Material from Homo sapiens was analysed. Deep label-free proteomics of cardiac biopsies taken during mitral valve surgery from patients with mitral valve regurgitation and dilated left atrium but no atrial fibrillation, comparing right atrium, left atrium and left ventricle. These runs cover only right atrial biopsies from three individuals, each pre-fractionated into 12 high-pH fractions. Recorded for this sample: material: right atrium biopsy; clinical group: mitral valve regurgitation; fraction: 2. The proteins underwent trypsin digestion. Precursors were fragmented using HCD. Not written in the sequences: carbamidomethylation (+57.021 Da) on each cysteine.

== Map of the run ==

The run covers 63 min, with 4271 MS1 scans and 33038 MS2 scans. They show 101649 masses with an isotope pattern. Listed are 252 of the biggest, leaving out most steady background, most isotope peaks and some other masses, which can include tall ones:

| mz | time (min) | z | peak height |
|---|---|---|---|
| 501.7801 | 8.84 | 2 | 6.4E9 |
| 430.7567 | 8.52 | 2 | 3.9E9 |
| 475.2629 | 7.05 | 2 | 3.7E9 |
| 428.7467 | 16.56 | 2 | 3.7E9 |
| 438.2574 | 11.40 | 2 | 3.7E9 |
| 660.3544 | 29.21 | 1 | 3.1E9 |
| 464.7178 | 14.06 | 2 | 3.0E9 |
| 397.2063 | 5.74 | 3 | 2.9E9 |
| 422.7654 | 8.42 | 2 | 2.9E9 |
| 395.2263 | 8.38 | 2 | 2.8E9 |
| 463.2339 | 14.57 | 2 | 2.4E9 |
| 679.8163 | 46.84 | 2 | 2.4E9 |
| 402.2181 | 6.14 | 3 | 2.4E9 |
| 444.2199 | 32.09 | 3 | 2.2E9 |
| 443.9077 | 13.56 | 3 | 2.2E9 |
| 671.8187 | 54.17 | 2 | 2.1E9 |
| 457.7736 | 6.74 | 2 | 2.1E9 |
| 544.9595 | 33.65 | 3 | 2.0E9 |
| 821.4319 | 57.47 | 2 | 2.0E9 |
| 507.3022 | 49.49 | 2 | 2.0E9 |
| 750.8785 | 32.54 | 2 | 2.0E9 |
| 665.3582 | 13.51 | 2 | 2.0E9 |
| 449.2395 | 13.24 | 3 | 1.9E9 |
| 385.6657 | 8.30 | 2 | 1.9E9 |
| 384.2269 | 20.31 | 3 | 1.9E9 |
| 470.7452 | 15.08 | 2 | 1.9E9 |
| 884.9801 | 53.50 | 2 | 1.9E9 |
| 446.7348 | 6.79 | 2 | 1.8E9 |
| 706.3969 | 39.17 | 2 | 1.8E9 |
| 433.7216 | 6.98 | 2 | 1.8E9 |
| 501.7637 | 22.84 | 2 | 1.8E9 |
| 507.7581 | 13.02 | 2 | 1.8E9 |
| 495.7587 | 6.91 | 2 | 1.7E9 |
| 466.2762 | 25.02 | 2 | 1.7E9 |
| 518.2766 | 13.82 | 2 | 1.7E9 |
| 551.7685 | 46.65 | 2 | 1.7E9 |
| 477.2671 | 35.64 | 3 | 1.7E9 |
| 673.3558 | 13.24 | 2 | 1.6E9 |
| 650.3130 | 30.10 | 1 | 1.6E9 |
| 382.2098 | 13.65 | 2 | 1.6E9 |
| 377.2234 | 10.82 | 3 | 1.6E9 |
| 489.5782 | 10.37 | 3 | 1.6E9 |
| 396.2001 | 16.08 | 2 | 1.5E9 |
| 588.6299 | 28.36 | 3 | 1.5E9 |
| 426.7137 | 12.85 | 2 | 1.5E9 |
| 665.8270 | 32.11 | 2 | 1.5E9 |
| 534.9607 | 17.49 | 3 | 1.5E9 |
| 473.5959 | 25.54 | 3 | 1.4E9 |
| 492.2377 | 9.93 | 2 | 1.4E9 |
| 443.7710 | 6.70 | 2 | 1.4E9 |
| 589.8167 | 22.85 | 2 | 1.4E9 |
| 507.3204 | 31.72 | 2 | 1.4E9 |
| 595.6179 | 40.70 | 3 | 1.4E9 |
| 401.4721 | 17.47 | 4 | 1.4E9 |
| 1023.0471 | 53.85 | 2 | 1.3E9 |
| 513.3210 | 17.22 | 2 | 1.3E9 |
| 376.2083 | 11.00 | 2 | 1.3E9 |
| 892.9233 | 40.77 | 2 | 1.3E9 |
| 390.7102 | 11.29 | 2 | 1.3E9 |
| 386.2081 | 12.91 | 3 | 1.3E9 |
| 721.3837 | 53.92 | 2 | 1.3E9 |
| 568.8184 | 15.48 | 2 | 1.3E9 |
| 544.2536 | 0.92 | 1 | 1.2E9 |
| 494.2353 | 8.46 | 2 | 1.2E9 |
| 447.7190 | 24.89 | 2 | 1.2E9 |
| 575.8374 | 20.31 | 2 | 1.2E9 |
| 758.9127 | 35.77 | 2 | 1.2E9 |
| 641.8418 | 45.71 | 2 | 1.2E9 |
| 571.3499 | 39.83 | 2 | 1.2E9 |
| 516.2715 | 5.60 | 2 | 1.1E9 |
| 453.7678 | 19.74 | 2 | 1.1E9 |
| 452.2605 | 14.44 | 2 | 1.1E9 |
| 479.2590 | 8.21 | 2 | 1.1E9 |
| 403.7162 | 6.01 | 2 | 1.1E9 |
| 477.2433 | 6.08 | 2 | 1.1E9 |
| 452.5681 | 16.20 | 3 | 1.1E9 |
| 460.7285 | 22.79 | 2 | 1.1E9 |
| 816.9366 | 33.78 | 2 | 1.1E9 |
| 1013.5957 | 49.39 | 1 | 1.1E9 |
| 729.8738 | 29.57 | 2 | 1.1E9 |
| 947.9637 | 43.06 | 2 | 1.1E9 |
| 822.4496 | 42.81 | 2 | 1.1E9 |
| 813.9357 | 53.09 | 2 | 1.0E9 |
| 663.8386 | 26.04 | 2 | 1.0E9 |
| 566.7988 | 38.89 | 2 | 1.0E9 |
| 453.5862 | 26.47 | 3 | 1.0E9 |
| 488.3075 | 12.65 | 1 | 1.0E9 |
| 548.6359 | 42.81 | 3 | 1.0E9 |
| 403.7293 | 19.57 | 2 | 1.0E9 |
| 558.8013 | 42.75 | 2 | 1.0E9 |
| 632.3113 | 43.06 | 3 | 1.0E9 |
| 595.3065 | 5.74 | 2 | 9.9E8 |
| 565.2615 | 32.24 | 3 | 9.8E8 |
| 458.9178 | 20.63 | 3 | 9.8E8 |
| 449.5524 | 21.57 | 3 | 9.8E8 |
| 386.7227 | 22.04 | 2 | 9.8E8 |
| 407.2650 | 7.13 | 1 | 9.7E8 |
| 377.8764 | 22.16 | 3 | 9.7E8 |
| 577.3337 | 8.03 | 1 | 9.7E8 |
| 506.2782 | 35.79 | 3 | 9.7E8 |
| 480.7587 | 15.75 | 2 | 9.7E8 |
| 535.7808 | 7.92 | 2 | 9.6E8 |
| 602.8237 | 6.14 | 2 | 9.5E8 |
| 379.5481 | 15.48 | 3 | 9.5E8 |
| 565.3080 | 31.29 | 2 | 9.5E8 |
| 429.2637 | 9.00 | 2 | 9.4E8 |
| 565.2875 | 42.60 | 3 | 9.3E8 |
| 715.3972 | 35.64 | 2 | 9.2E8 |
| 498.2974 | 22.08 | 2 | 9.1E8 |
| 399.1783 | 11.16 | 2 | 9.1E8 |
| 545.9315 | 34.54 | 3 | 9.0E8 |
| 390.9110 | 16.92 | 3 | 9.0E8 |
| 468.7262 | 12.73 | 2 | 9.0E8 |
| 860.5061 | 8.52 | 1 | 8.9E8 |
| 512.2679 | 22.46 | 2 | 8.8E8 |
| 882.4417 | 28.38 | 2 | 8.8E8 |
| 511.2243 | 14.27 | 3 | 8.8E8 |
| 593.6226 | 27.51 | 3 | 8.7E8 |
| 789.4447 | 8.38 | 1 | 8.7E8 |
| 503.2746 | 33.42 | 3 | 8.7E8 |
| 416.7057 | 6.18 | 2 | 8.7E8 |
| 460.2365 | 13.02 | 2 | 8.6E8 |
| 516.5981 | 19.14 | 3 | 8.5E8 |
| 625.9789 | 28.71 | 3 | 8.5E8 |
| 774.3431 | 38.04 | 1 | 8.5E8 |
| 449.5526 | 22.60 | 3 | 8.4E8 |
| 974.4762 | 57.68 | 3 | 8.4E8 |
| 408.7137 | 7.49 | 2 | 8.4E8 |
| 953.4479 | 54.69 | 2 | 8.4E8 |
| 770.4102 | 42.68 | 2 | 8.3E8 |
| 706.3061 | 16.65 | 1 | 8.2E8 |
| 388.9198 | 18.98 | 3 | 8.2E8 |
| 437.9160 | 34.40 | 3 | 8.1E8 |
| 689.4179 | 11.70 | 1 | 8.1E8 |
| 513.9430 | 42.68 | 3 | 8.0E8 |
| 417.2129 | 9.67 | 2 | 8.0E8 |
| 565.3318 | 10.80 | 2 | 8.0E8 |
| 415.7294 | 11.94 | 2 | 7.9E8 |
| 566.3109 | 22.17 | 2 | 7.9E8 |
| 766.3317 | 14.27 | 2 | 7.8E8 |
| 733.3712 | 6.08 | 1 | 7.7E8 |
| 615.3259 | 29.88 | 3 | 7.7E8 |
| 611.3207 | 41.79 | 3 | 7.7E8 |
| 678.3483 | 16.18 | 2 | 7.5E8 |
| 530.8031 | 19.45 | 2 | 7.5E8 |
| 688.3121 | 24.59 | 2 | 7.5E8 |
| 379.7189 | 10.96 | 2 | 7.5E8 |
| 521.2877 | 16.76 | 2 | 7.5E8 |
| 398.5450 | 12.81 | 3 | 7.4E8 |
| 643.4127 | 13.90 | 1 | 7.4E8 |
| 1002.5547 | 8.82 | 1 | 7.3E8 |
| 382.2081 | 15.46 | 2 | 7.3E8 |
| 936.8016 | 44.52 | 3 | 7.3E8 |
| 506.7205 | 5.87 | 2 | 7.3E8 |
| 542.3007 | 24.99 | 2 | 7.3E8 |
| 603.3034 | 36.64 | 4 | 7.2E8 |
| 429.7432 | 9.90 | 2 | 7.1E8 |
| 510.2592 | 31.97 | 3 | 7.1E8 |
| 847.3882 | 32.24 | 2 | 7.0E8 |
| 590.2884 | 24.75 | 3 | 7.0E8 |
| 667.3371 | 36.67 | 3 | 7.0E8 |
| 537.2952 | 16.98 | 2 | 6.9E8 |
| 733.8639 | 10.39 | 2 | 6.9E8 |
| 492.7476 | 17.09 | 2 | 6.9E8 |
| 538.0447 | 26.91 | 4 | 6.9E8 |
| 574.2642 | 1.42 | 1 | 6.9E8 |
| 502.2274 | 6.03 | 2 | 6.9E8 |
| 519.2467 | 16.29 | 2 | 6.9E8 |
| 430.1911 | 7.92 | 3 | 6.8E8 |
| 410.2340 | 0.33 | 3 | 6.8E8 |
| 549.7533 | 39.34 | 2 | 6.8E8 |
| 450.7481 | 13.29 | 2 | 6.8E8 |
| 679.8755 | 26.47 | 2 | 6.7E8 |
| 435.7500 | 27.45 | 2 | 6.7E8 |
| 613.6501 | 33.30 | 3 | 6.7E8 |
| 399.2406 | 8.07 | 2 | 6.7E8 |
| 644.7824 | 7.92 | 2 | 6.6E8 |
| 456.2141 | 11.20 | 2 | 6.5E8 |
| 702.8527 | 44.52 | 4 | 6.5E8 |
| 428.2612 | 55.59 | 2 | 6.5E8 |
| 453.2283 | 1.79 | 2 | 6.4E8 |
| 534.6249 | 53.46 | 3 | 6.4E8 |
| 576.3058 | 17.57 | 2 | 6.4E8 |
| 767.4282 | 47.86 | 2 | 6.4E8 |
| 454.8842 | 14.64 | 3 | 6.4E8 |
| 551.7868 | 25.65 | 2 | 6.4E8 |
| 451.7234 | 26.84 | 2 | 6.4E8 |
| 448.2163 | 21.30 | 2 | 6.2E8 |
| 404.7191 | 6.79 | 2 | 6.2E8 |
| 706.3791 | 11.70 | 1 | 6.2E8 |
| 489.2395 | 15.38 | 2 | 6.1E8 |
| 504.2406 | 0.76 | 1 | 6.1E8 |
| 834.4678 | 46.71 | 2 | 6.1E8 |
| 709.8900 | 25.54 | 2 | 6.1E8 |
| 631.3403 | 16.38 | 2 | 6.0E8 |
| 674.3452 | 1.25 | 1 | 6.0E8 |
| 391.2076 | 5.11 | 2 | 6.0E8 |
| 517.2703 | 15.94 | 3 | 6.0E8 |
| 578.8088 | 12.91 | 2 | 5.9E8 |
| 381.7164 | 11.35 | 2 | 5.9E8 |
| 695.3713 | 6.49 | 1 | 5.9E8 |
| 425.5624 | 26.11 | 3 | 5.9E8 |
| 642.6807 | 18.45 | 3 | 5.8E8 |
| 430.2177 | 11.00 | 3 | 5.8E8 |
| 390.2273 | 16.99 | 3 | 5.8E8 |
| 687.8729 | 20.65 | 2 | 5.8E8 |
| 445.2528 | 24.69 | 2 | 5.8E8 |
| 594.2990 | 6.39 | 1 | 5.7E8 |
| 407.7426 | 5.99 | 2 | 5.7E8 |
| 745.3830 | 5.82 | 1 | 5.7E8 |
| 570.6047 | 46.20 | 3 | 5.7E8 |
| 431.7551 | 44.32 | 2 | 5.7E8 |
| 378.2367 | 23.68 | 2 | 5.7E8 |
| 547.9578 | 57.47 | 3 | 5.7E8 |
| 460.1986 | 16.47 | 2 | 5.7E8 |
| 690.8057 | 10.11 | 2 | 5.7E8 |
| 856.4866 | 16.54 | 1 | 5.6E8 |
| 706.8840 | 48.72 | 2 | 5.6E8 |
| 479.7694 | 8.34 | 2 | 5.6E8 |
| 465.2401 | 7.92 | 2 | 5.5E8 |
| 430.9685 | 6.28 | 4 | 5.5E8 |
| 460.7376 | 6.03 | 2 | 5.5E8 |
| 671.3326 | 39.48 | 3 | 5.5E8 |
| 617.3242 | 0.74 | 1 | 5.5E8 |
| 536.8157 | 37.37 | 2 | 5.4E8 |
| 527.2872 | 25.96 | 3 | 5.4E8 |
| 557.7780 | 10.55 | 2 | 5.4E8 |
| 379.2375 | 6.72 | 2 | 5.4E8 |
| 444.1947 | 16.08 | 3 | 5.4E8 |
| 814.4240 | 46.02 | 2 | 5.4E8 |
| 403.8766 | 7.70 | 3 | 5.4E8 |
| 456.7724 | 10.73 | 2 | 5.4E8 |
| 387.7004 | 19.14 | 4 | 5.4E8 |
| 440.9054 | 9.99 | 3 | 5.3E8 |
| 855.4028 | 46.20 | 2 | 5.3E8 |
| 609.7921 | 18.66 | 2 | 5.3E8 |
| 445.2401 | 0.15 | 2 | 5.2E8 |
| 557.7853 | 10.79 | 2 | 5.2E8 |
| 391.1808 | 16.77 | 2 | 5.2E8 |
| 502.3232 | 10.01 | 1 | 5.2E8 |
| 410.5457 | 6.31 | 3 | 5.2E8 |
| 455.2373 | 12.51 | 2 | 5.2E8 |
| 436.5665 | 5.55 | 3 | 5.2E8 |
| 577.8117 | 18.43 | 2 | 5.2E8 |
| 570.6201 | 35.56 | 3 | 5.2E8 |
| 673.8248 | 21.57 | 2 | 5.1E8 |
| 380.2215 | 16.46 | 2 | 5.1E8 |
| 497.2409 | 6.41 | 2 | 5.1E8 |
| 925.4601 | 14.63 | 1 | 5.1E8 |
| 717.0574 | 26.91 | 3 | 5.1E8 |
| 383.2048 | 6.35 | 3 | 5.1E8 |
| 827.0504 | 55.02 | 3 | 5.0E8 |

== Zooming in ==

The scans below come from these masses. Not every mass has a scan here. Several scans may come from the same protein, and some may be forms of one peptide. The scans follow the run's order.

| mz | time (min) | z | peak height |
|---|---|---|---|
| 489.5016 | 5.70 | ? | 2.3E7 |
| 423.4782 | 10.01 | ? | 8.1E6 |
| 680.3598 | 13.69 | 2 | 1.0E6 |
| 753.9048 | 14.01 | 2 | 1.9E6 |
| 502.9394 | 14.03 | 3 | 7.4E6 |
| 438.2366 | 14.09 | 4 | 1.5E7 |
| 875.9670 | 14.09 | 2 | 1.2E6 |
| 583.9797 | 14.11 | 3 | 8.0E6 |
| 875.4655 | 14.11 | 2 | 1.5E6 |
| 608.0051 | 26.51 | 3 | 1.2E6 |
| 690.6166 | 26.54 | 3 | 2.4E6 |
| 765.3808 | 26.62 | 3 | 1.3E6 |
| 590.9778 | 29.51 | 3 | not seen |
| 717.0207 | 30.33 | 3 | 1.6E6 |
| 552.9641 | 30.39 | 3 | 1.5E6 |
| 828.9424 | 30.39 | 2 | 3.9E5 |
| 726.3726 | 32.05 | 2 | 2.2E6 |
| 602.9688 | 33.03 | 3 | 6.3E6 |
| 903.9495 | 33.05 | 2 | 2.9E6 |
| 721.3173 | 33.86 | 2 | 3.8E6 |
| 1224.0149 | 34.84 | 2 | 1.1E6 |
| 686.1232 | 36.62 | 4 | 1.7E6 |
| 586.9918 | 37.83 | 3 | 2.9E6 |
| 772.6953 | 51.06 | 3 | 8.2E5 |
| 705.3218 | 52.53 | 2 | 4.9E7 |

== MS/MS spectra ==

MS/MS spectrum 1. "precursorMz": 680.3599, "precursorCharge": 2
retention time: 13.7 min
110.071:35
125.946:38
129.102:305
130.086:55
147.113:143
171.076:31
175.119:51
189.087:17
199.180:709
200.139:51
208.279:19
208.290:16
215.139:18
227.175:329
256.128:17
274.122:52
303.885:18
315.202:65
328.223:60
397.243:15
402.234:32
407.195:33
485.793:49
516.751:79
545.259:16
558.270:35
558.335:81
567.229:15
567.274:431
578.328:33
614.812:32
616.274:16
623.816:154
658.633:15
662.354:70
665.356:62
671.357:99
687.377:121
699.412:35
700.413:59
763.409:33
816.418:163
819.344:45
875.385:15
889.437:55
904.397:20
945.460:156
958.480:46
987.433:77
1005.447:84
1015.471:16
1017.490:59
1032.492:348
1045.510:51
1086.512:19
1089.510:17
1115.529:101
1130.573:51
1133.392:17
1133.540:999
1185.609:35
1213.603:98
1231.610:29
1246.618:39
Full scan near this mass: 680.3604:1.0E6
Fragment assignments:
y1 +K	147.11
y3 +PA	315.20
y4 +S	402.23
y5 +R	558.34
y6 +E	687.38
y7 +E	816.42
y8 +E	945.46
y9 +S	1032.49
y9^2	516.75
y10 +T	1133.54
y10^2	567.27
y11 +I	1246.62
y11^2	623.82
b2 +LI	227.18
b3 +T	328.22
b8	958.48
b9 +S	1045.51
b11 +PA	1213.60
y1-H2O	129.10
y1-NH3	130.09
y2-H2O	200.14
y9-NH3	1015.47
y10-H2O	1115.53
y10-H2O^2	558.27
y11-H2O^2	614.81
b4-H2O	397.24
a2	199.18
a11	1185.61
p-H2O^2	671.36
int. TS-H2O	171.08
int. TS	189.09
int. IT	215.14
int. SPA	256.13
Matches:
1. LITSEEERSPAK | very strong

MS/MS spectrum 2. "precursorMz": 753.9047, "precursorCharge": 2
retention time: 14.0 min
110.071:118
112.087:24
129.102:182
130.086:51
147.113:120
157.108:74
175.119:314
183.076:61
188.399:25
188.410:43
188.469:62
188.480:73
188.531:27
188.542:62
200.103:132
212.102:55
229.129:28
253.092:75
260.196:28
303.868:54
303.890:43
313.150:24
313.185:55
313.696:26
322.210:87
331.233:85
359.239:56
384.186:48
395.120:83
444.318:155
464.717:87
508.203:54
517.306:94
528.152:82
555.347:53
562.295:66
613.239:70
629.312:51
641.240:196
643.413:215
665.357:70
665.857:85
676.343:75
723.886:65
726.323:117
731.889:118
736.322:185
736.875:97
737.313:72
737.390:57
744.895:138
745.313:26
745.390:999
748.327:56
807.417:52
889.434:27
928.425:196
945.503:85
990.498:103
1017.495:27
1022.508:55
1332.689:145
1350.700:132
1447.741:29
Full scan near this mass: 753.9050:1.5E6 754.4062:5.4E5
Fragment assignments:
y1 +R	175.12
y4 +TLQ	517.31
y8	945.50
y11 +YLE	1350.70
b4	562.30
b5 +N	676.34
b8 +GKE	990.50
b11 +TLQ	1332.69
y1-H2O	157.11
p-H2O^2	744.90
p-NH3^2	745.39
imm(R-NH3)	112.09
Matches:
1. RYLENGKETLQR | strong

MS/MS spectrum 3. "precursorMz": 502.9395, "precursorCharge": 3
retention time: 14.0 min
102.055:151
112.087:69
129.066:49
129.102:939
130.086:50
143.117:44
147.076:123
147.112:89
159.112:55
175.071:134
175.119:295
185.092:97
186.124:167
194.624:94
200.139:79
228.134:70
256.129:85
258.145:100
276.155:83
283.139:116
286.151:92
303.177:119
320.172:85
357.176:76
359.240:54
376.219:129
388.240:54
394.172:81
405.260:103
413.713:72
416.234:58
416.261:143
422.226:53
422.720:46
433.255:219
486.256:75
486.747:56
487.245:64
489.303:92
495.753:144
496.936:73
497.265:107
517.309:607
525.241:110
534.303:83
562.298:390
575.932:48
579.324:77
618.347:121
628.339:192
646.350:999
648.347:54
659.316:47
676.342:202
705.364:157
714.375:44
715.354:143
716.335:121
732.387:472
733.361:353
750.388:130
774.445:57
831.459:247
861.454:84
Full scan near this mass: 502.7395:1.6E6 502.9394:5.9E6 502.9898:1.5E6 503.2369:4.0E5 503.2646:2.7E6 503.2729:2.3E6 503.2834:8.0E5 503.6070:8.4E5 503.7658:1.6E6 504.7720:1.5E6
Same neutral mass as scan 2, in a different charge state and at about the same time. Recurring here: scan 2's b4, b5, y1 and y4.
Fragment assignments:
y1 +R	175.12
y2 +Q	303.18
y3 +L	416.26
y4 +T	517.31
y5 +E	646.35
y6 +K	774.45
y7^2 +G	416.23
b2 +RY	320.17
b3 +L	433.26
b4 +E	562.30
b5 +N	676.34
b6 +G	733.36
b7 +K	861.45
b8^2 +E	495.75
y2-NH3	286.15
y5-H2O	628.34
b5-NH3	659.32
b6-H2O	715.35
b6-NH3	716.34
b7-H2O^2	422.23
b7-NH3^2	422.72
b8-H2O^2	486.75
b8-NH3^2	487.25
a3	405.26
a4	534.30
a5	648.35
a6	705.36
p-H2O^3	496.94
p-NH3^3	497.27
int. GK	186.12
int. KE	258.15
int. LEN	357.18
imm(E)	102.06
imm(R-NH3)	112.09
Matches:
1. RYLENGKETLQR | very strong
Probable co-eluting peptide: SSVNELTQK (2+, m/z 503.26): y1 147.11, b2 175.07, y3 376.22, y4 489.30, y5 618.35, y6 732.39, y7 831.46

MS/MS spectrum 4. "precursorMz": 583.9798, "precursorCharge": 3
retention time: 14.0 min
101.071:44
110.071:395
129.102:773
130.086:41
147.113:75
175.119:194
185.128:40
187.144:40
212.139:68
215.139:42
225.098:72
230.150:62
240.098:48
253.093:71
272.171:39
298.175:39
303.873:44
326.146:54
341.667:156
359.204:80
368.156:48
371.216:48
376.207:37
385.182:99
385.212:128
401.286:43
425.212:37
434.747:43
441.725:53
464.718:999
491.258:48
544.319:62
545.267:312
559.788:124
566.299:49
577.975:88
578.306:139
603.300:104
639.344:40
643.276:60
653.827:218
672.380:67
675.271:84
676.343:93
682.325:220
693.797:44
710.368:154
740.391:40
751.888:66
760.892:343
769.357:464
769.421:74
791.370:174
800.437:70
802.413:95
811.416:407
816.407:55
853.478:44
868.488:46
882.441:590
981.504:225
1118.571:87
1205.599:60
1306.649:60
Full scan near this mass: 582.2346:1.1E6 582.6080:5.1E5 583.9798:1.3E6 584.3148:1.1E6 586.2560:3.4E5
Fragment assignments:
y1 +R	175.12
y2 +P	272.17
y3 +S	359.20
y5 +GE	545.27
y6 +H	682.33
y6^2	341.67
y7 +S	769.36
y7^2	385.18
y8 +L	882.44
y8^2	441.73
y9 +V	981.50
y9^2	491.26
y10 +H	1118.57
y10^2	559.79
y11 +S	1205.60
y11^2	603.30
y12 +T	1306.65
y12^2	653.83
y13^2 +L	710.37
y14^2 +T	760.89
y15^2 +T	811.42
b2 +KT	230.15
b7	769.42
b7^2	385.21
b8 +V	868.49
b8^2	434.75
y14-H2O^2	751.89
y15-H2O^2	802.41
b2-H2O	212.14
b7-H2O^2	376.21
p-H2O^3	577.98
p-NH3^3	578.31
int. TL-CO	187.14
int. TL	215.14
int. SH	225.10
int. TSH	326.15
int. TSHV	425.21
imm(H)	110.07
Matches:
1. KTTLTSHVLSHGESPR | very strong

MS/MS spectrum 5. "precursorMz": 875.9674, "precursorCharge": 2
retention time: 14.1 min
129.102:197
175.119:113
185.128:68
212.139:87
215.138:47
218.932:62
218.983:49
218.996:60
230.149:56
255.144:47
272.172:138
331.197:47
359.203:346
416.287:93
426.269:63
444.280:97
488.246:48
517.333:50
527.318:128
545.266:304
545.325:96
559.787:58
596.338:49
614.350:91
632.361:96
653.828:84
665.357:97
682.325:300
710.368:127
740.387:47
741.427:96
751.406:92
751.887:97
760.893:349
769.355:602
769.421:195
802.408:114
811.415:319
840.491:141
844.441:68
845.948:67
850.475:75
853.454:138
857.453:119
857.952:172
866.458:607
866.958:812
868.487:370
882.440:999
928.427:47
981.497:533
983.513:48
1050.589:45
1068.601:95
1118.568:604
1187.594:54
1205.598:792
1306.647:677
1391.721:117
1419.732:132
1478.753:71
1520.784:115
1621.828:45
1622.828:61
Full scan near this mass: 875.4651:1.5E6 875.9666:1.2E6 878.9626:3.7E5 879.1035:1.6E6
Fragment assignments:
y1 +R	175.12
y2 +P	272.17
y3 +S	359.20
y4 +E	488.25
y5 +G	545.27
y6 +H	682.33
y7 +S	769.36
y8 +L	882.44
y10 +HV	1118.57
y10^2	559.79
y11 +S	1205.60
y12 +T	1306.65
y12^2	653.83
y13 +L	1419.73
y13^2	710.37
y14 +T	1520.78
y14^2	760.89
y15 +T	1621.83
y15^2	811.42
b2 +KT	230.15
b3 +T	331.20
b4 +L	444.28
b5 +T	545.33
b6 +S	632.36
b7 +H	769.42
b8 +V	868.49
b10 +LS	1068.60
b13 +HGE	1391.72
b14 +S	1478.75
y2-NH3	255.14
y11-H2O	1187.59
y14-H2O^2	751.89
y15-H2O^2	802.41
b2-H2O	212.14
b4-H2O	426.27
b5-H2O	527.32
b6-H2O	614.35
b7-H2O	751.41
b8-H2O	850.48
b10-H2O	1050.59
a4	416.29
a5	517.33
a7	741.43
a8	840.49
p-H2O^2	866.46
p-NH3^2	866.96
int. TL	215.14
y15+i	1622.83
Matches:
1. KTTLTSHVLSHGESPR isolated at M+1 | very strong

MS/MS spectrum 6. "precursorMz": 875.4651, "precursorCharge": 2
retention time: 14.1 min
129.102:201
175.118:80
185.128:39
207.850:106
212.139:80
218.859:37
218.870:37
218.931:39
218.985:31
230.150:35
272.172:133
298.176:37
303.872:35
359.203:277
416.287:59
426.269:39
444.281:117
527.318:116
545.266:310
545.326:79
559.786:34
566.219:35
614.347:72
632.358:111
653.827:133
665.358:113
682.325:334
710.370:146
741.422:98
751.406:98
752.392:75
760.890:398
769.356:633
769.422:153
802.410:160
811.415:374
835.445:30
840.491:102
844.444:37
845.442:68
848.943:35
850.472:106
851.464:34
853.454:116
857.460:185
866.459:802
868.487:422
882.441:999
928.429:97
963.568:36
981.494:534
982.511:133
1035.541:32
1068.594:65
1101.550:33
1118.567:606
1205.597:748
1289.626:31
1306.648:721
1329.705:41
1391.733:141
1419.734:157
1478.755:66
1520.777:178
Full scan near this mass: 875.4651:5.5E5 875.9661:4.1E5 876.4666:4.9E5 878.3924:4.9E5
Same neutral mass as scan 4, at another charge and at about the same time. Shared peaks include that scan's y10, y10^2, y11, y12, y12^2, y13^2, y14^2 and y15^2.
Fragment assignments:
y1 +R	175.12
y2 +P	272.17
y3 +S	359.20
y5 +GE	545.27
y6 +H	682.33
y7 +S	769.36
y8 +L	882.44
y10 +HV	1118.57
y10^2	559.79
y11 +S	1205.60
y12 +T	1306.65
y12^2	653.83
y13 +L	1419.73
y13^2	710.37
y14 +T	1520.78
y14^2	760.89
y15^2 +T	811.42
b2 +KT	230.15
b4 +TL	444.28
b5 +T	545.33
b6 +S	632.36
b7 +H	769.42
b8 +V	868.49
b10 +LS	1068.59
b13 +HGE	1391.73
b14 +S	1478.76
y10-NH3	1101.55
y12-NH3	1289.63
y15-H2O^2	802.41
b2-H2O	212.14
b4-H2O	426.27
b5-H2O	527.32
b6-H2O	614.35
b7-H2O	751.41
b7-NH3	752.39
b8-H2O	850.47
b8-NH3	851.46
b9-H2O	963.57
a4	416.29
a7	741.42
a8	840.49
p-H2O^2	866.46
Matches:
1. KTTLTSHVLSHGESPR | very strong

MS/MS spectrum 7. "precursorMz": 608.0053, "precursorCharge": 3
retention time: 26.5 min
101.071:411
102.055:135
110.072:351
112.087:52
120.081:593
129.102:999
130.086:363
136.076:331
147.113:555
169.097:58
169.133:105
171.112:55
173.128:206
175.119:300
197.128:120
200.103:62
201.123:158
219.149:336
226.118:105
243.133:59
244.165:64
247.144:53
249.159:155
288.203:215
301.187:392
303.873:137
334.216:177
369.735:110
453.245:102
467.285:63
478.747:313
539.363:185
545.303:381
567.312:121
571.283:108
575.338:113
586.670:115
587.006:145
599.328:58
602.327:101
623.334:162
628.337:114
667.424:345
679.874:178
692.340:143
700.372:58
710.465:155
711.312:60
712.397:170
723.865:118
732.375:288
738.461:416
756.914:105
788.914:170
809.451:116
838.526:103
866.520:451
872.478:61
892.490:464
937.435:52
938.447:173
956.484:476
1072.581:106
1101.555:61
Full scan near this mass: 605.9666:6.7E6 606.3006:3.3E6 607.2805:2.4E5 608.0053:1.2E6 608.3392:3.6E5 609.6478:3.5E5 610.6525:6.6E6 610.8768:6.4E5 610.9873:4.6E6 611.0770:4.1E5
Fragment assignments:
y1 +K	147.11
y5	575.34
y6 +H	712.40
y8 +PM(+15.99)	956.48
y8^2	478.75
b5	539.36
b6 +Q	667.42
b6^2	334.22
b7 +A	738.46
b7^2	369.74
b8 +Q	866.52
b13^2	732.38
b14^2 +L	788.91
y1-H2O	129.10
y1-NH3	130.09
y8-CH4SO	892.49
b13-NH3^2	723.87
a7	710.47
a8	838.53
p-CH4SO^3	586.67
p-NH3^3	602.33
int. PM(+15.99)HSEL	711.31
imm(Q)	101.07
imm(E)	102.06
imm(H)	110.07
imm(R-NH3)	112.09
p-CH4SO^3+i	587.01
Matches:
1. IRVGLQAQPM(+15.99)HSELVK | very strong

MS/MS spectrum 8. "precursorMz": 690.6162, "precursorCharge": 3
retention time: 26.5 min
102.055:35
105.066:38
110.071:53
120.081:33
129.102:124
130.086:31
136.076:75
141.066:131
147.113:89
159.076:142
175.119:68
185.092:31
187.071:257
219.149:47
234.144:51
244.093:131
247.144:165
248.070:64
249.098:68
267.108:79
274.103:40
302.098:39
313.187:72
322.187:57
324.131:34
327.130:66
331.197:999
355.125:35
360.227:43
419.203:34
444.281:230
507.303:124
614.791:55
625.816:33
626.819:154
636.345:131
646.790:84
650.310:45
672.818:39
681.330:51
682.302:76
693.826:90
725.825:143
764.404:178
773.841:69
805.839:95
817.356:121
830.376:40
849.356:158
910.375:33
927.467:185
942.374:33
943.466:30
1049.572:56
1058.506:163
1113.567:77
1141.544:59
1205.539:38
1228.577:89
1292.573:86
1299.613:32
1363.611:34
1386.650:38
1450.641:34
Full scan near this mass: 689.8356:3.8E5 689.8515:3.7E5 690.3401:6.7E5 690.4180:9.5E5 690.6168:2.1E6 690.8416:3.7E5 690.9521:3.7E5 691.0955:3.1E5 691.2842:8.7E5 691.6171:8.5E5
Fragment assignments:
y1 +R	175.12
y2 +F	322.19
y4 +GK	507.30
y5 +E	636.35
y6 +Q	764.40
y7 +Y	927.47
y8 +M	1058.51
y9 +M(+15.99)	1205.54
y10 +S	1292.57
y10^2	646.79
y11 +A	1363.61
y11^2	682.30
y12 +S	1450.64
y12^2	725.83
y13^2 +C	805.84
y14^2 +S	849.36
b2 +AD	187.07
b3 +G	244.09
y9-CH4SO	1141.54
y10-CH4SO	1228.58
y10-CH4SO^2	614.79
y11-CH4SO	1299.61
y11-CH4SO^2	650.31
y12-CH4SO	1386.65
y12-CH4SO^2	693.83
y13-CH4SO^2	773.84
y14-CH4SO^2	817.36
b4-H2O	355.13
a2	159.08
int. GES	274.10
int. DGE	302.10
imm(E)	102.06
imm(F)	120.08
imm(Y)	136.08
Matches:
1. ADGESCSASM(+15.99)MYQEGKFR | strong

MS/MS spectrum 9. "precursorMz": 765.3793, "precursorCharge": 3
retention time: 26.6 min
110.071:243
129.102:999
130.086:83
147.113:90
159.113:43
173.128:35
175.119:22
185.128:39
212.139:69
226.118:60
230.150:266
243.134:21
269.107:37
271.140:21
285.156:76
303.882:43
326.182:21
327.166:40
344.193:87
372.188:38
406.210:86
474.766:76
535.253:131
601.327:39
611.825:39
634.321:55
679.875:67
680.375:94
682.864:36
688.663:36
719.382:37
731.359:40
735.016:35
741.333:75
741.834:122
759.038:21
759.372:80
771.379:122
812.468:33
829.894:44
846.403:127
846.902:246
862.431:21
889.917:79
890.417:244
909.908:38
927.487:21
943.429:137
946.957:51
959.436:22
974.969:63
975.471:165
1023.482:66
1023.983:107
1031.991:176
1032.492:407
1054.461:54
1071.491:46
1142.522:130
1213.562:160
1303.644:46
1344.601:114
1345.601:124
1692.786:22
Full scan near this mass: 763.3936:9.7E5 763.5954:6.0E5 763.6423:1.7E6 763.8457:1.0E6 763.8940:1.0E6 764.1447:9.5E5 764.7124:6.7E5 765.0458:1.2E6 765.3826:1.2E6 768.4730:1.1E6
Fragment assignments:
y1 +K	147.11
y3 +CV	406.21
y4 +E	535.25
y5 +V	634.32
y6 +H	771.38
y8 +GD	943.43
y9 +Q	1071.49
y10 +A	1142.52
y11 +A	1213.56
y12 +M	1344.60
y13^2 +H	741.33
y15^2 +PL	846.40
y16^2 +S	889.92
y18^2 +GL	974.97
y19^2 +N	1031.99
b2 +TK	230.15
b3 +N	344.19
b6 +GLS	601.33
b9^2 +PLH	474.77
b19^2	1023.98
y1-H2O	129.10
y1-NH3	130.09
y9-NH3	1054.46
y19-NH3^2	1023.48
b2-H2O	212.14
b3-H2O	326.18
b3-NH3	327.17
b7-H2O	680.38
p-NH3^3	759.04
int. HM	269.11
int. AAQ	271.14
int. NGL	285.16
int. NGLS	372.19
imm(H)	110.07
y13^2+i	741.83
p-NH3^3+i	759.37
y15^2+i	846.90
y16^2+i	890.42
y18^2+i	975.47
y19^2+i	1032.49
y12+i	1345.60
Matches:
1. TKNGLSPLHMAAQGDHVECVK isolated at M+2 | very strong

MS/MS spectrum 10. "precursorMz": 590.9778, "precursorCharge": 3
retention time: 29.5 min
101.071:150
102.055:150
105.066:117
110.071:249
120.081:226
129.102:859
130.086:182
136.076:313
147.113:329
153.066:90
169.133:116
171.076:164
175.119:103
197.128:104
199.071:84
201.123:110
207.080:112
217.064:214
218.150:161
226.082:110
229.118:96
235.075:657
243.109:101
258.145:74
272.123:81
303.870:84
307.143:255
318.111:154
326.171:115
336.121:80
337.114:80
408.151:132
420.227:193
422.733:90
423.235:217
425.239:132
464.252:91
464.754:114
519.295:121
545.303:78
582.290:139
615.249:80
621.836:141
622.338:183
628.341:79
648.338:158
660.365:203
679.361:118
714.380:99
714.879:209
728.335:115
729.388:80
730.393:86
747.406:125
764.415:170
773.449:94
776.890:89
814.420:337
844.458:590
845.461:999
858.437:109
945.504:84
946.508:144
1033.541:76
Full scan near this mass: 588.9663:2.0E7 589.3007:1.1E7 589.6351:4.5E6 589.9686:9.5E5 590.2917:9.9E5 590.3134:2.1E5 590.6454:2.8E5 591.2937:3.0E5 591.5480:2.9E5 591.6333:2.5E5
Fragment assignments: -
Matches: no peptide assigned

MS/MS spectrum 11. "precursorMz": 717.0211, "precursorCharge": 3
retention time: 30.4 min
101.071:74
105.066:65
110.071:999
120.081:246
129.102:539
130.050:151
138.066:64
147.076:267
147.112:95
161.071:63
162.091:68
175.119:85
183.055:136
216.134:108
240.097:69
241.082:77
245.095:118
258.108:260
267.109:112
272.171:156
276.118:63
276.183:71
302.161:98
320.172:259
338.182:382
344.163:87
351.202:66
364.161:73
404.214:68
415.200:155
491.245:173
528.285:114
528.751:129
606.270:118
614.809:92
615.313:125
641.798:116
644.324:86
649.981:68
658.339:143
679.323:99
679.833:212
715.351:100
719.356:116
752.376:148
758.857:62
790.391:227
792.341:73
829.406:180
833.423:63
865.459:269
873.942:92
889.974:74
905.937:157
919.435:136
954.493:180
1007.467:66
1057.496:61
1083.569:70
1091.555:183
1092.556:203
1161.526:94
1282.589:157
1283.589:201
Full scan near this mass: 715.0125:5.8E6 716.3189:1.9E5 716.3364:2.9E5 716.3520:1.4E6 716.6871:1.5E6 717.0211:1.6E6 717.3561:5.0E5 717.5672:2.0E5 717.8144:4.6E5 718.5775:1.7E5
Fragment assignments:
y1 +Q	147.08
y2 +E	276.12
y3 +K	404.21
y4 +S	491.25
y5 +D	606.27
y6 +L	719.36
y7 +A	790.39
y8 +E	919.44
y9^2 +H	528.75
y11 +PE	1282.59
y11^2	641.80
b3 +LSH	338.18
b7	752.38
b8 +I	865.46
b10 +PE	1091.56
b11^2 +H	614.81
y1-NH3	130.05
y2-H2O	258.11
b3-H2O	320.17
int. SK	216.13
int. PM(+15.99)	245.10
int. EH	267.11
int. PM(+15.99)V	344.16
int. PEH	364.16
int. PM(+15.99)VA	415.20
int. PM(+15.99)VAI	528.29
imm(Q)	101.07
imm(H)	110.07
b11^2+i	615.31
b10+i	1092.56
y11+i	1283.59
Matches:
1. LSHPM(+15.99)VAIPEHEALDSKEQ isolated at M+2 | strong
2. LSHP(+15.99)MVAIPEHEALDSKEQ isolated at M+2 | very weak

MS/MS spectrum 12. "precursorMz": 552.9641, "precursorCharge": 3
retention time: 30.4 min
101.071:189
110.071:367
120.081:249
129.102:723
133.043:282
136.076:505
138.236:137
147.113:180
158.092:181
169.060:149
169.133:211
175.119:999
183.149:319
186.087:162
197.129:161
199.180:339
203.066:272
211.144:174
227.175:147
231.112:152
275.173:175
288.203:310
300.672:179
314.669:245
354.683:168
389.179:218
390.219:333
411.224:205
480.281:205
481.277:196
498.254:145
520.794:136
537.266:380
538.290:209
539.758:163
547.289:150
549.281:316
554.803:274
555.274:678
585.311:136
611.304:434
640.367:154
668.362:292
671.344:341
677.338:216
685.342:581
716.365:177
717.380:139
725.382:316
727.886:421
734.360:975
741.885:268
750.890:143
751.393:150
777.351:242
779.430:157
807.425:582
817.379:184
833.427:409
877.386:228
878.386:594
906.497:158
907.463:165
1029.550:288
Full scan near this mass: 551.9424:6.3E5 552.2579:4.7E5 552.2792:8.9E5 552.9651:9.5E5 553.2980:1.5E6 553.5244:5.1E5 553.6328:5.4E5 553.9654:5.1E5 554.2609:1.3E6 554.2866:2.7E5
Fragment assignments:
y1 +R	175.12
y2 +I	288.20
y4 +CT	549.28
y5 +Q	677.34
y6 +G	734.36
y7 +V	833.43
y9 +PV	1029.55
b5^2	314.67
b6 +P	725.38
b10^2	554.80
b12^2 +CT	685.34
b13^2 +I	741.89
y1-NH3	158.09
b5-NH3	611.30
b6-NH3^2	354.68
b7-NH3	807.43
b8-NH3	906.50
a2	231.11
p-NH3^3	547.29
int. PVVGQ	481.28
imm(Q)	101.07
imm(F)	120.08
imm(C(cam))	133.04
Matches:
1. (-17.03)-QFGRRPVVGQCTIR | very strong

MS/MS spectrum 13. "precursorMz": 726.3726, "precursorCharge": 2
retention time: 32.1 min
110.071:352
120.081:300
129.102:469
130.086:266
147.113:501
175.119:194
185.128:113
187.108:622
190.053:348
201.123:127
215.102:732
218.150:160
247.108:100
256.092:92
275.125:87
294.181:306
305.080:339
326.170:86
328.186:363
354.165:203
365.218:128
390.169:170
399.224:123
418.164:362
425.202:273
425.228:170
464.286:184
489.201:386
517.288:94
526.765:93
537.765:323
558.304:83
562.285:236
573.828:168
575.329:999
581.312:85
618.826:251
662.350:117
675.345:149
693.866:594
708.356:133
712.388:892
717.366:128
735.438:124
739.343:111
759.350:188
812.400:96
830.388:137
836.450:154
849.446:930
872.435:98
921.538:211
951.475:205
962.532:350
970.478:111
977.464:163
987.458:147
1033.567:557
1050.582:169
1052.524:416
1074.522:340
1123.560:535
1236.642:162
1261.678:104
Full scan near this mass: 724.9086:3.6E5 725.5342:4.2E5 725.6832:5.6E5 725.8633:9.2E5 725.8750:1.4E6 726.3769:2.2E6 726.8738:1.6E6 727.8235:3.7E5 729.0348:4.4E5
Fragment assignments:
y1 +K	147.11
y2 +A	218.15
y6	735.44
y8 +SV	921.54
y9 +E	1050.58
y1-H2O	129.10
y1-NH3	130.09
y2-NH3	201.12
y10-NH3^2	581.31
b3-H2O	256.09
p-H2O^2	717.37
imm(F)	120.08
Matches:
1. GSEQESVKEFLAK | strong

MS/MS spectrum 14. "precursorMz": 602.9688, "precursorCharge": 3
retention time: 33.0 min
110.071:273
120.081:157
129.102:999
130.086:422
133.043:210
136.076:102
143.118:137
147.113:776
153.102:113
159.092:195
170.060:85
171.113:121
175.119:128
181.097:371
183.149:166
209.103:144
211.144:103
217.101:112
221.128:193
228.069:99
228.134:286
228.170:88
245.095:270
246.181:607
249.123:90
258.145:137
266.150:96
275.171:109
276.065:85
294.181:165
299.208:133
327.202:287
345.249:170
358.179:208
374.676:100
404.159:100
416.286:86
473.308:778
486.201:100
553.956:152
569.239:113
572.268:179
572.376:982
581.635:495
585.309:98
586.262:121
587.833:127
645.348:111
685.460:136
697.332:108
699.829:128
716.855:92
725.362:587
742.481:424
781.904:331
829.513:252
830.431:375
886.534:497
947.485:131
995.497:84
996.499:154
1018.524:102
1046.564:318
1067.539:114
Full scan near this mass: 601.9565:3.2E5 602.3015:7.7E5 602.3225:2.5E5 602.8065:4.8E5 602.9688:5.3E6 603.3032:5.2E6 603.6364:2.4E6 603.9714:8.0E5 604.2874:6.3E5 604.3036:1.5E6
Fragment assignments:
y1 +K	147.11
y2 +V	246.18
y3 +V	345.25
y4 +A	416.29
y5 +G	473.31
y6 +V	572.38
y7 +I	685.46
y8 +G	742.48
y9 +S	829.51
y10 +G	886.53
y11 +C	1046.56
y12^2 +K	587.83
y13^2 +D	645.35
y14^2 +C	725.36
y15^2 +L	781.90
y16^2 +P	830.43
y16^3	553.96
b2 +M(+15.99)P	245.10
b3 +L	358.18
y1-H2O	129.10
y1-NH3	130.09
y2-H2O	228.17
y14-NH3^2	716.86
b2-CH4SO	181.10
b3-CH4SO	294.18
b5-CH4SO	569.24
b6-CH4SO	697.33
a2	217.10
p-CH4SO^3	581.64
int. GI-CO	143.12
int. GI	171.11
int. PL-CO	183.15
int. PL	211.14
int. VGA	228.13
int. SGI	258.15
int. CD	276.07
int. GIVG	327.20
int. CDK	404.16
int. PLCD	486.20
imm(C(cam))	133.04
Matches:
1. M(+15.99)PLCDKCGSGIVGAVVK | very strong

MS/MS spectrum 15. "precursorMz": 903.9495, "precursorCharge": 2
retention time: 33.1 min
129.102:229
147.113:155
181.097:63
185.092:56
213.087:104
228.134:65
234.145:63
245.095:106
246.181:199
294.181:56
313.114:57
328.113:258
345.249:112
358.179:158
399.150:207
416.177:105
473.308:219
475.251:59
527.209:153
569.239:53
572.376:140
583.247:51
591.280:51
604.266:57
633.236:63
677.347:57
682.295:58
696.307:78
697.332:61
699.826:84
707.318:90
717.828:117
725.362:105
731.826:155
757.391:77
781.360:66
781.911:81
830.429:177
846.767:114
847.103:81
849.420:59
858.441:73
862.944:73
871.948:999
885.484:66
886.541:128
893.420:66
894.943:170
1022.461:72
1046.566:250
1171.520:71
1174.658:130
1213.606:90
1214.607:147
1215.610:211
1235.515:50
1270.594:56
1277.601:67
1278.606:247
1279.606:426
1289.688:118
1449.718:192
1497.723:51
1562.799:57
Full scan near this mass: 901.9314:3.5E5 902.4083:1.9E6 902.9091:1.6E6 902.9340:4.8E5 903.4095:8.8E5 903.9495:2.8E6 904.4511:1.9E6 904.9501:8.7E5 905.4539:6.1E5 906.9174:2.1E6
Same neutral mass as scan 14, at another charge and at about the same time. The peaks in common include scan 14's y3, y5, y6, y10, y11, y14^2, y15^2 and y16^2.
Fragment assignments:
y1 +K	147.11
y2 +V	246.18
y3 +V	345.25
y5 +GA	473.31
y6 +V	572.38
y10	886.54
y11 +C	1046.57
y12 +K	1174.66
y13 +D	1289.69
y14 +C	1449.72
y14^2	725.36
y15 +L	1562.80
y15^2	781.91
y16^2 +P	830.43
b2 +M(+15.99)P	245.10
b3 +L	358.18
b5 +CD	633.24
b11	1235.52
b13^2 +VG	696.31
b14^2 +A	731.83
b15^2 +V	781.36
y1-H2O	129.10
b2-CH4SO	181.10
b3-CH4SO	294.18
b5-CH4SO	569.24
b6-CH4SO	697.33
b11-CH4SO	1171.52
b12-CH4SO	1270.59
b15-CH4SO	1497.72
p-CH4SO^2	871.95
p-H2O^2	894.94
int. VGA	228.13
Matches:
1. M(+15.99)PLCDKCGSGIVGAVVK | very strong

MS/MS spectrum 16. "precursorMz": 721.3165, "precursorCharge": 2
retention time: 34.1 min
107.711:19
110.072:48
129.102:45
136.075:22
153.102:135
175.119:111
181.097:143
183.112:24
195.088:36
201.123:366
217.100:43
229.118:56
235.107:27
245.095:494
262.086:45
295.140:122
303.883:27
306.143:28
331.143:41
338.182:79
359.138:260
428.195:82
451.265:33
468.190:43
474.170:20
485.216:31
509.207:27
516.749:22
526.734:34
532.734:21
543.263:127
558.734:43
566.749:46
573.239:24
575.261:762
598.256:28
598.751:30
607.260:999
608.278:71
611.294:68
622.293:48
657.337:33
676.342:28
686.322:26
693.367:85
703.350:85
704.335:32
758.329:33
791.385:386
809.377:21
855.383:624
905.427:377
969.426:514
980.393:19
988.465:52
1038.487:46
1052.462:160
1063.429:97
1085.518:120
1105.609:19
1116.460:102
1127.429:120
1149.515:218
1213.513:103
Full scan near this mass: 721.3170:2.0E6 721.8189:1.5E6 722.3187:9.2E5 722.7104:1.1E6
Fragment assignments:
y1 +R	175.12
y2 +Y	338.18
y3 +I	451.27
y4 +C	611.29
y5 +M(+15.99)	758.33
y6 +P	855.38
y6^2	428.20
y7 +N	969.43
y7^2	485.22
y8 +M(+15.99)	1116.46
y8^2	558.73
y9 +P	1213.51
y9^2	607.26
b2 +DI	229.12
y6-CH4SO	791.39
y7-CH4SO	905.43
y8-CH4SO	1052.46
y8-CH4SO^2	526.73
y9-CH4SO	1149.52
y9-CH4SO^2	575.26
y9-NH3^2	598.75
a2	201.12
int. PM(+15.99)-CO	217.10
int. PM(+15.99)	245.10
int. M(+15.99)N	262.09
int. PM(+15.99)N	359.14
imm(Y)	136.08
Matches:
1. DIPM(+15.99)NPM(+15.99)CIYR | very strong

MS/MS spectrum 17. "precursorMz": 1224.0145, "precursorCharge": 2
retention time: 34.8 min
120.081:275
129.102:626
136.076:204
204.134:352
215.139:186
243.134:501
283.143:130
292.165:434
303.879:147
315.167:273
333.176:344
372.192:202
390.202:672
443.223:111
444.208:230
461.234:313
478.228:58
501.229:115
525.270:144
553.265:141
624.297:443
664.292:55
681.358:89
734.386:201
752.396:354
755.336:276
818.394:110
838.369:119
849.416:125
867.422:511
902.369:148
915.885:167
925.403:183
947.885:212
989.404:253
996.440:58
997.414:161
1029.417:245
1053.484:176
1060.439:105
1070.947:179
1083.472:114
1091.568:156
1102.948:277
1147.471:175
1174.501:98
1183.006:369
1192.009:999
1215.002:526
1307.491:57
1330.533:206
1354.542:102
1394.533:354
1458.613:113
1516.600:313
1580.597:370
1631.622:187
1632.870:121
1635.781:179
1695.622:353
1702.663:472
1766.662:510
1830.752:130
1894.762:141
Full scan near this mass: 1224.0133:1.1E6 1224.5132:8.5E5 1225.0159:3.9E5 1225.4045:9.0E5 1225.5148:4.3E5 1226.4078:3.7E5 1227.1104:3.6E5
Fragment assignments:
y2 +GK	204.13
y3 +E	333.18
y4 +Q	461.23
y5 +Y	624.30
y6 +M	755.34
y7 +M(+15.99)	902.37
y8 +S	989.40
y9 +A	1060.44
y10 +S	1147.47
y11 +C	1307.49
y12 +S	1394.53
y14 +GE	1580.60
y15 +D	1695.62
y16 +A	1766.66
y17 +K	1894.76
y17^2	947.89
y18^2 +Y	1029.42
y19^2 +F	1102.95
b2 +EL	243.13
b3 +F	390.20
b4 +Y	553.27
b5 +K	681.36
b6 +A	752.40
b7 +D	867.42
b9 +GE	1053.48
b13	1458.61
y1-H2O	129.10
y3-H2O	315.17
y4-H2O	443.22
y4-NH3	444.21
y7-CH4SO	838.37
y8-CH4SO	925.40
y9-CH4SO	996.44
y10-CH4SO	1083.47
y12-CH4SO	1330.53
y14-CH4SO	1516.60
y15-CH4SO	1631.62
y16-CH4SO	1702.66
y17-CH4SO	1830.75
y17-CH4SO^2	915.89
y18-CH4SO^2	997.41
y19-CH4SO^2	1070.95
b3-H2O	372.19
b6-H2O	734.39
b7-H2O	849.42
a2	215.14
a4	525.27
p-CH4SO^2	1192.01
p-H2O^2	1215.00
int. YK	292.17
int. YKAD	478.23
imm(F)	120.08
imm(Y)	136.08
Matches:
1. ELFYKADGESCSASM(+15.99)MYQEGK | strong

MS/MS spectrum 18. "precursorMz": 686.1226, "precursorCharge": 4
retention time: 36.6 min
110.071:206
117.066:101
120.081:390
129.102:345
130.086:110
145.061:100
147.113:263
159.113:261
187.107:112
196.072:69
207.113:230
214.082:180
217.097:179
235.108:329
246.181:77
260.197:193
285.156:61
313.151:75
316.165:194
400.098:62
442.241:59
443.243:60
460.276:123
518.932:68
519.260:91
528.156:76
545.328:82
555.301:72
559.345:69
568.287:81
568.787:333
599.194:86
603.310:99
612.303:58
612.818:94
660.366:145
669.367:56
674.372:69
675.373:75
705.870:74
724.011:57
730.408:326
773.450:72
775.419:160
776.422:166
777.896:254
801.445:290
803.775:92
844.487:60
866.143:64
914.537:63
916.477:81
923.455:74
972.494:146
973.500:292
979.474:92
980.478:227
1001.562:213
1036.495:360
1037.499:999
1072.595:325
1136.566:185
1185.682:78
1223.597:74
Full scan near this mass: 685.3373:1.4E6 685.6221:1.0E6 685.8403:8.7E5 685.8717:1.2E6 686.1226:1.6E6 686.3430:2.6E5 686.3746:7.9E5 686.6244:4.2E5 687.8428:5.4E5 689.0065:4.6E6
Fragment assignments:
y1 +K	147.11
y2 +V	246.18
y5 +AEV	545.33
y7 +GQ	730.41
y8 +A	801.45
y9 +L	914.54
y10 +S	1001.56
y11 +A	1072.60
y12 +I	1185.68
y24^3	803.78
b2 +GS	145.06
b16^2	777.90
b16^3	518.93
y1-H2O	129.10
y1-NH3	130.09
b3-H2O	214.08
b4-H2O	313.15
a2	117.07
imm(H)	110.07
Matches:
1. GSSVDSATKKGNTALHIASLAGQAEVVK isolated at M+2 | strong

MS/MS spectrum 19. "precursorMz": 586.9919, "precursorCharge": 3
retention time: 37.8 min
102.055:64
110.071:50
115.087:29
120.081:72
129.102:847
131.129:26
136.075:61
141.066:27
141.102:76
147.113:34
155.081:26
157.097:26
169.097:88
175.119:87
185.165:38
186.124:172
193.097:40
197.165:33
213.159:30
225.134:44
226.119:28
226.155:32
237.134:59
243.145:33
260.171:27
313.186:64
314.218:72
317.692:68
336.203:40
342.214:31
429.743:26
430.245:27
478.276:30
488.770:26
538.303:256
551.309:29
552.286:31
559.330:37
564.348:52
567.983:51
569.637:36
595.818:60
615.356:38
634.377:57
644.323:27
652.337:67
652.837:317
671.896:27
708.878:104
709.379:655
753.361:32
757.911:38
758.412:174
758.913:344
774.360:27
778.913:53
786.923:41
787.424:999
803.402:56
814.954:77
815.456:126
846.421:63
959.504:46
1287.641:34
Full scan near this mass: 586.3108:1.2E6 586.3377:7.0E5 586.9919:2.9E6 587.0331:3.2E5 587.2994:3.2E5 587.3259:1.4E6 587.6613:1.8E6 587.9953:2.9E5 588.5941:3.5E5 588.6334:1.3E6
Fragment assignments:
y1 +R	175.12
y4 +FVG	478.28
y5 +R	634.38
y5^2	317.69
y8^2 +IND	488.77
y9^2 +V	538.30
y10^2 +D	595.82
y11^2 +N	652.84
y12^2 +I	709.38
y13^2 +V	758.91
y14^2 +G	787.42
y15^3 +K	567.98
b2 +GK	186.12
b3 +G	243.15
b4 +V	342.21
y7-NH3	846.42
y8-NH3	959.50
y11-NH3	1287.64
y11-NH3^2	644.32
y14-NH3^2	778.91
b2-NH3	169.10
b3-H2O	225.13
b3-NH3	226.12
a4	314.22
int. GV-CO	129.10
int. GV	157.10
int. VI-CO	185.17
int. VI	213.16
imm(F)	120.08
Matches:
1. GKGVINDVINDRFVGR | very strong

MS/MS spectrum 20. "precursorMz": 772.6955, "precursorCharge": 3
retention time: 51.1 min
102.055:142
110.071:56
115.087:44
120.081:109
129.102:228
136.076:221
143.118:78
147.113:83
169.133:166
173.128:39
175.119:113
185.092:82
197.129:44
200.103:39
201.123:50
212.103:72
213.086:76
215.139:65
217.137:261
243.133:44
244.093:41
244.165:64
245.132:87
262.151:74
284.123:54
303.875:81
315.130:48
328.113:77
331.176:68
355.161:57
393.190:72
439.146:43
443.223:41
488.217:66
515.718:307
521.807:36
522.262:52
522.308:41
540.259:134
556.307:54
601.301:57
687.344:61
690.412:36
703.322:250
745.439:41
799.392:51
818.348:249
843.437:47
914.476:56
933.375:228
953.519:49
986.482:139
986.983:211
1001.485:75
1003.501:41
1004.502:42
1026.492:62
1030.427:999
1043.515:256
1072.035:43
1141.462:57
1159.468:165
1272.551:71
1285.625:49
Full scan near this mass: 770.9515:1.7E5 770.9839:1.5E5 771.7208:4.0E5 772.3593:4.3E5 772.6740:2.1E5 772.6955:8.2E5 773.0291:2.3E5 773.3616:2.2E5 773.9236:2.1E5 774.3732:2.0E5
Fragment assignments:
y1 +R	175.12
y2 +S	262.15
y3 +M	393.19
y4 +F	540.26
y5 +Y	703.32
y6 +D	818.35
y7 +D	933.38
y8 +P	1030.43
y8^2	515.72
y9 +E	1159.47
y10 +I	1272.55
b2 +IM	245.13
b4 +EN	488.22
b5 +L	601.30
b7 +KN	843.44
b8 +A	914.48
b9 +E	1043.52
b9^2	522.26
y9-H2O	1141.46
b9-NH3	1026.49
a2	217.14
int. PD-CO	185.09
int. PD	213.09
int. EI-CO	215.14
int. EI	243.13
int. EN	244.09
int. NAE	315.13
int. PDD	328.11
int. KNAE	443.22
imm(E)	102.06
imm(F)	120.08
imm(Y)	136.08
Matches:
1. IMENLKNAEIEPDDYFMSR isolated at M+1 | very strong

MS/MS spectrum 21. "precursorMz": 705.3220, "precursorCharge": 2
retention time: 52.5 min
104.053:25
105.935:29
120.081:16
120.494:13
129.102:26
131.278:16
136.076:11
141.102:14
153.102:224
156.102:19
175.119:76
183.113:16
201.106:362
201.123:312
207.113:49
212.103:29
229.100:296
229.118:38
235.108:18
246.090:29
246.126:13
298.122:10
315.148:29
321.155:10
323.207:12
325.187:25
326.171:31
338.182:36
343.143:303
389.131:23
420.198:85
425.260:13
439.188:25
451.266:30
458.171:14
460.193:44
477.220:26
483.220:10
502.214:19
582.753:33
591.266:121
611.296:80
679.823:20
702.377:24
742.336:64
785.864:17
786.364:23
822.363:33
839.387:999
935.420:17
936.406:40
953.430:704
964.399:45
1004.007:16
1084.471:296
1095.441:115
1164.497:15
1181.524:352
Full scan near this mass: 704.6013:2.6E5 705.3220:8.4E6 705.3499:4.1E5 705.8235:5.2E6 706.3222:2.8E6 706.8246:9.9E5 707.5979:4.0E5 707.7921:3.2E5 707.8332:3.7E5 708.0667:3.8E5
Compared with scan 16, this peptide measures about 31.99 Da lighter. Recurring here: scan 16's b2, y1, y2, y3 and y4. Moved by the same mass, divided by the ion's charge: scan 16's y8 to 1084.47, y9 to 1181.52, y9^2 to 591.27.
Fragment assignments:
y1 +R	175.12
y2 +Y	338.18
y3 +I	451.27
y4 +C	611.30
y5 +M	742.34
y6 +P	839.39
y6^2	420.20
y7 +N	953.43
y7^2	477.22
y8 +M	1084.47
y9 +P	1181.52
y9^2	591.27
b2 +DI	229.12
b3 +P	326.17
y2-NH3	321.16
y6-NH3	822.36
y7-NH3	936.41
y9-NH3	1164.50
y9-NH3^2	582.75
a2	201.12
int. PM-CO	201.11
int. NP	212.10
int. PM	229.10
int. MN	246.09
int. PMN	343.14
int. PMC	389.13
int. PMCI	502.21
imm(M)	104.05
imm(Y)	136.08
Matches:
1. DIPMNPMCIYR | very strong

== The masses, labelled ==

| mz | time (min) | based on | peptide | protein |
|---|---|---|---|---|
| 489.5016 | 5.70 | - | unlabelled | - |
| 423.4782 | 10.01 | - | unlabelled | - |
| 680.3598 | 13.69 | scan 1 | LITSEEERSPAK | TP53BP1 |
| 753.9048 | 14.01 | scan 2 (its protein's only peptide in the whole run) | RYLENGKETLQR | HLA-C (or a close relative) (rests on one peptide) |
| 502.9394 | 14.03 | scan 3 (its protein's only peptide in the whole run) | RYLENGKETLQR | HLA-C (or a close relative) (rests on one peptide) |
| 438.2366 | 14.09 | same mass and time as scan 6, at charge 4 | KTTLTSHVLSHGESPR | MLIP |
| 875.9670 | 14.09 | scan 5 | KTTLTSHVLSHGESPR isolated at M+1 | MLIP |
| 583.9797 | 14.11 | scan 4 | KTTLTSHVLSHGESPR | MLIP |
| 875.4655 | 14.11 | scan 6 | KTTLTSHVLSHGESPR | MLIP |
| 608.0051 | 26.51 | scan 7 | IRVGLQAQPM(+15.99)HSELVK | ANK2 |
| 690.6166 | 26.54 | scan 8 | ADGESCSASM(+15.99)MYQEGKFR | SERPINC1 |
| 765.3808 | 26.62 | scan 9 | TKNGLSPLHMAAQGDHVECVK isolated at M+2 | ANK2 |
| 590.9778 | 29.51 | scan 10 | unlabelled | - |
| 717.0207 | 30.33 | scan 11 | LSHPM(+15.99)VAIPEHEALDSKEQ isolated at M+2 (site uncertain) | MLIP |
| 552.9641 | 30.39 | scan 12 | (-17.03)-QFGRRPVVGQCTIR | DYSF |
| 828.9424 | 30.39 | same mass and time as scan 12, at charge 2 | (-17.03)-QFGRRPVVGQCTIR | DYSF |
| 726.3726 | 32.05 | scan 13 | GSEQESVKEFLAK | PRKACA |
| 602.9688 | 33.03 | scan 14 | M(+15.99)PLCDKCGSGIVGAVVK | PDLIM3 (or a close relative) |
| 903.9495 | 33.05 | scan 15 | M(+15.99)PLCDKCGSGIVGAVVK | PDLIM3 (or a close relative) |
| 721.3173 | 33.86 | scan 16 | DIPM(+15.99)NPM(+15.99)CIYR | SERPINC1 |
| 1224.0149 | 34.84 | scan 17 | ELFYKADGESCSASM(+15.99)MYQEGK | SERPINC1 |
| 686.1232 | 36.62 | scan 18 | GSSVDSATKKGNTALHIASLAGQAEVVK isolated at M+2 | ANK2 |
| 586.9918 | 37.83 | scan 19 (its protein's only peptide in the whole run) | GKGVINDVINDRFVGR | ATP1B4 (rests on one peptide) |
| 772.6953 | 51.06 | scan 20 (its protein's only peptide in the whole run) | IMENLKNAEIEPDDYFMSR isolated at M+1 | EXOG (rests on one peptide) |
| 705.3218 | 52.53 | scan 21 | DIPMNPMCIYR | SERPINC1 |

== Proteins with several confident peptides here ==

- Scans 4, 5, 6 and 11: 2 peptides of Muscular LMNA-interacting protein (MLIP, Q5VWP3). These scans cover residues 329-344 and 975-993 of its 993 residues.
- Scans 7, 9 and 18: 3 peptides of Ankyrin-2 (ANK2, Q01484). These scans cover residues 87-114, 329-349 and 1192-1207 of its 3957 residues.
- Scans 8, 16, 17 and 21: 3 peptides of Antithrombin-III (SERPINC1, P01008). These scans cover residues 46-56 and 269-291 of its 464 residues.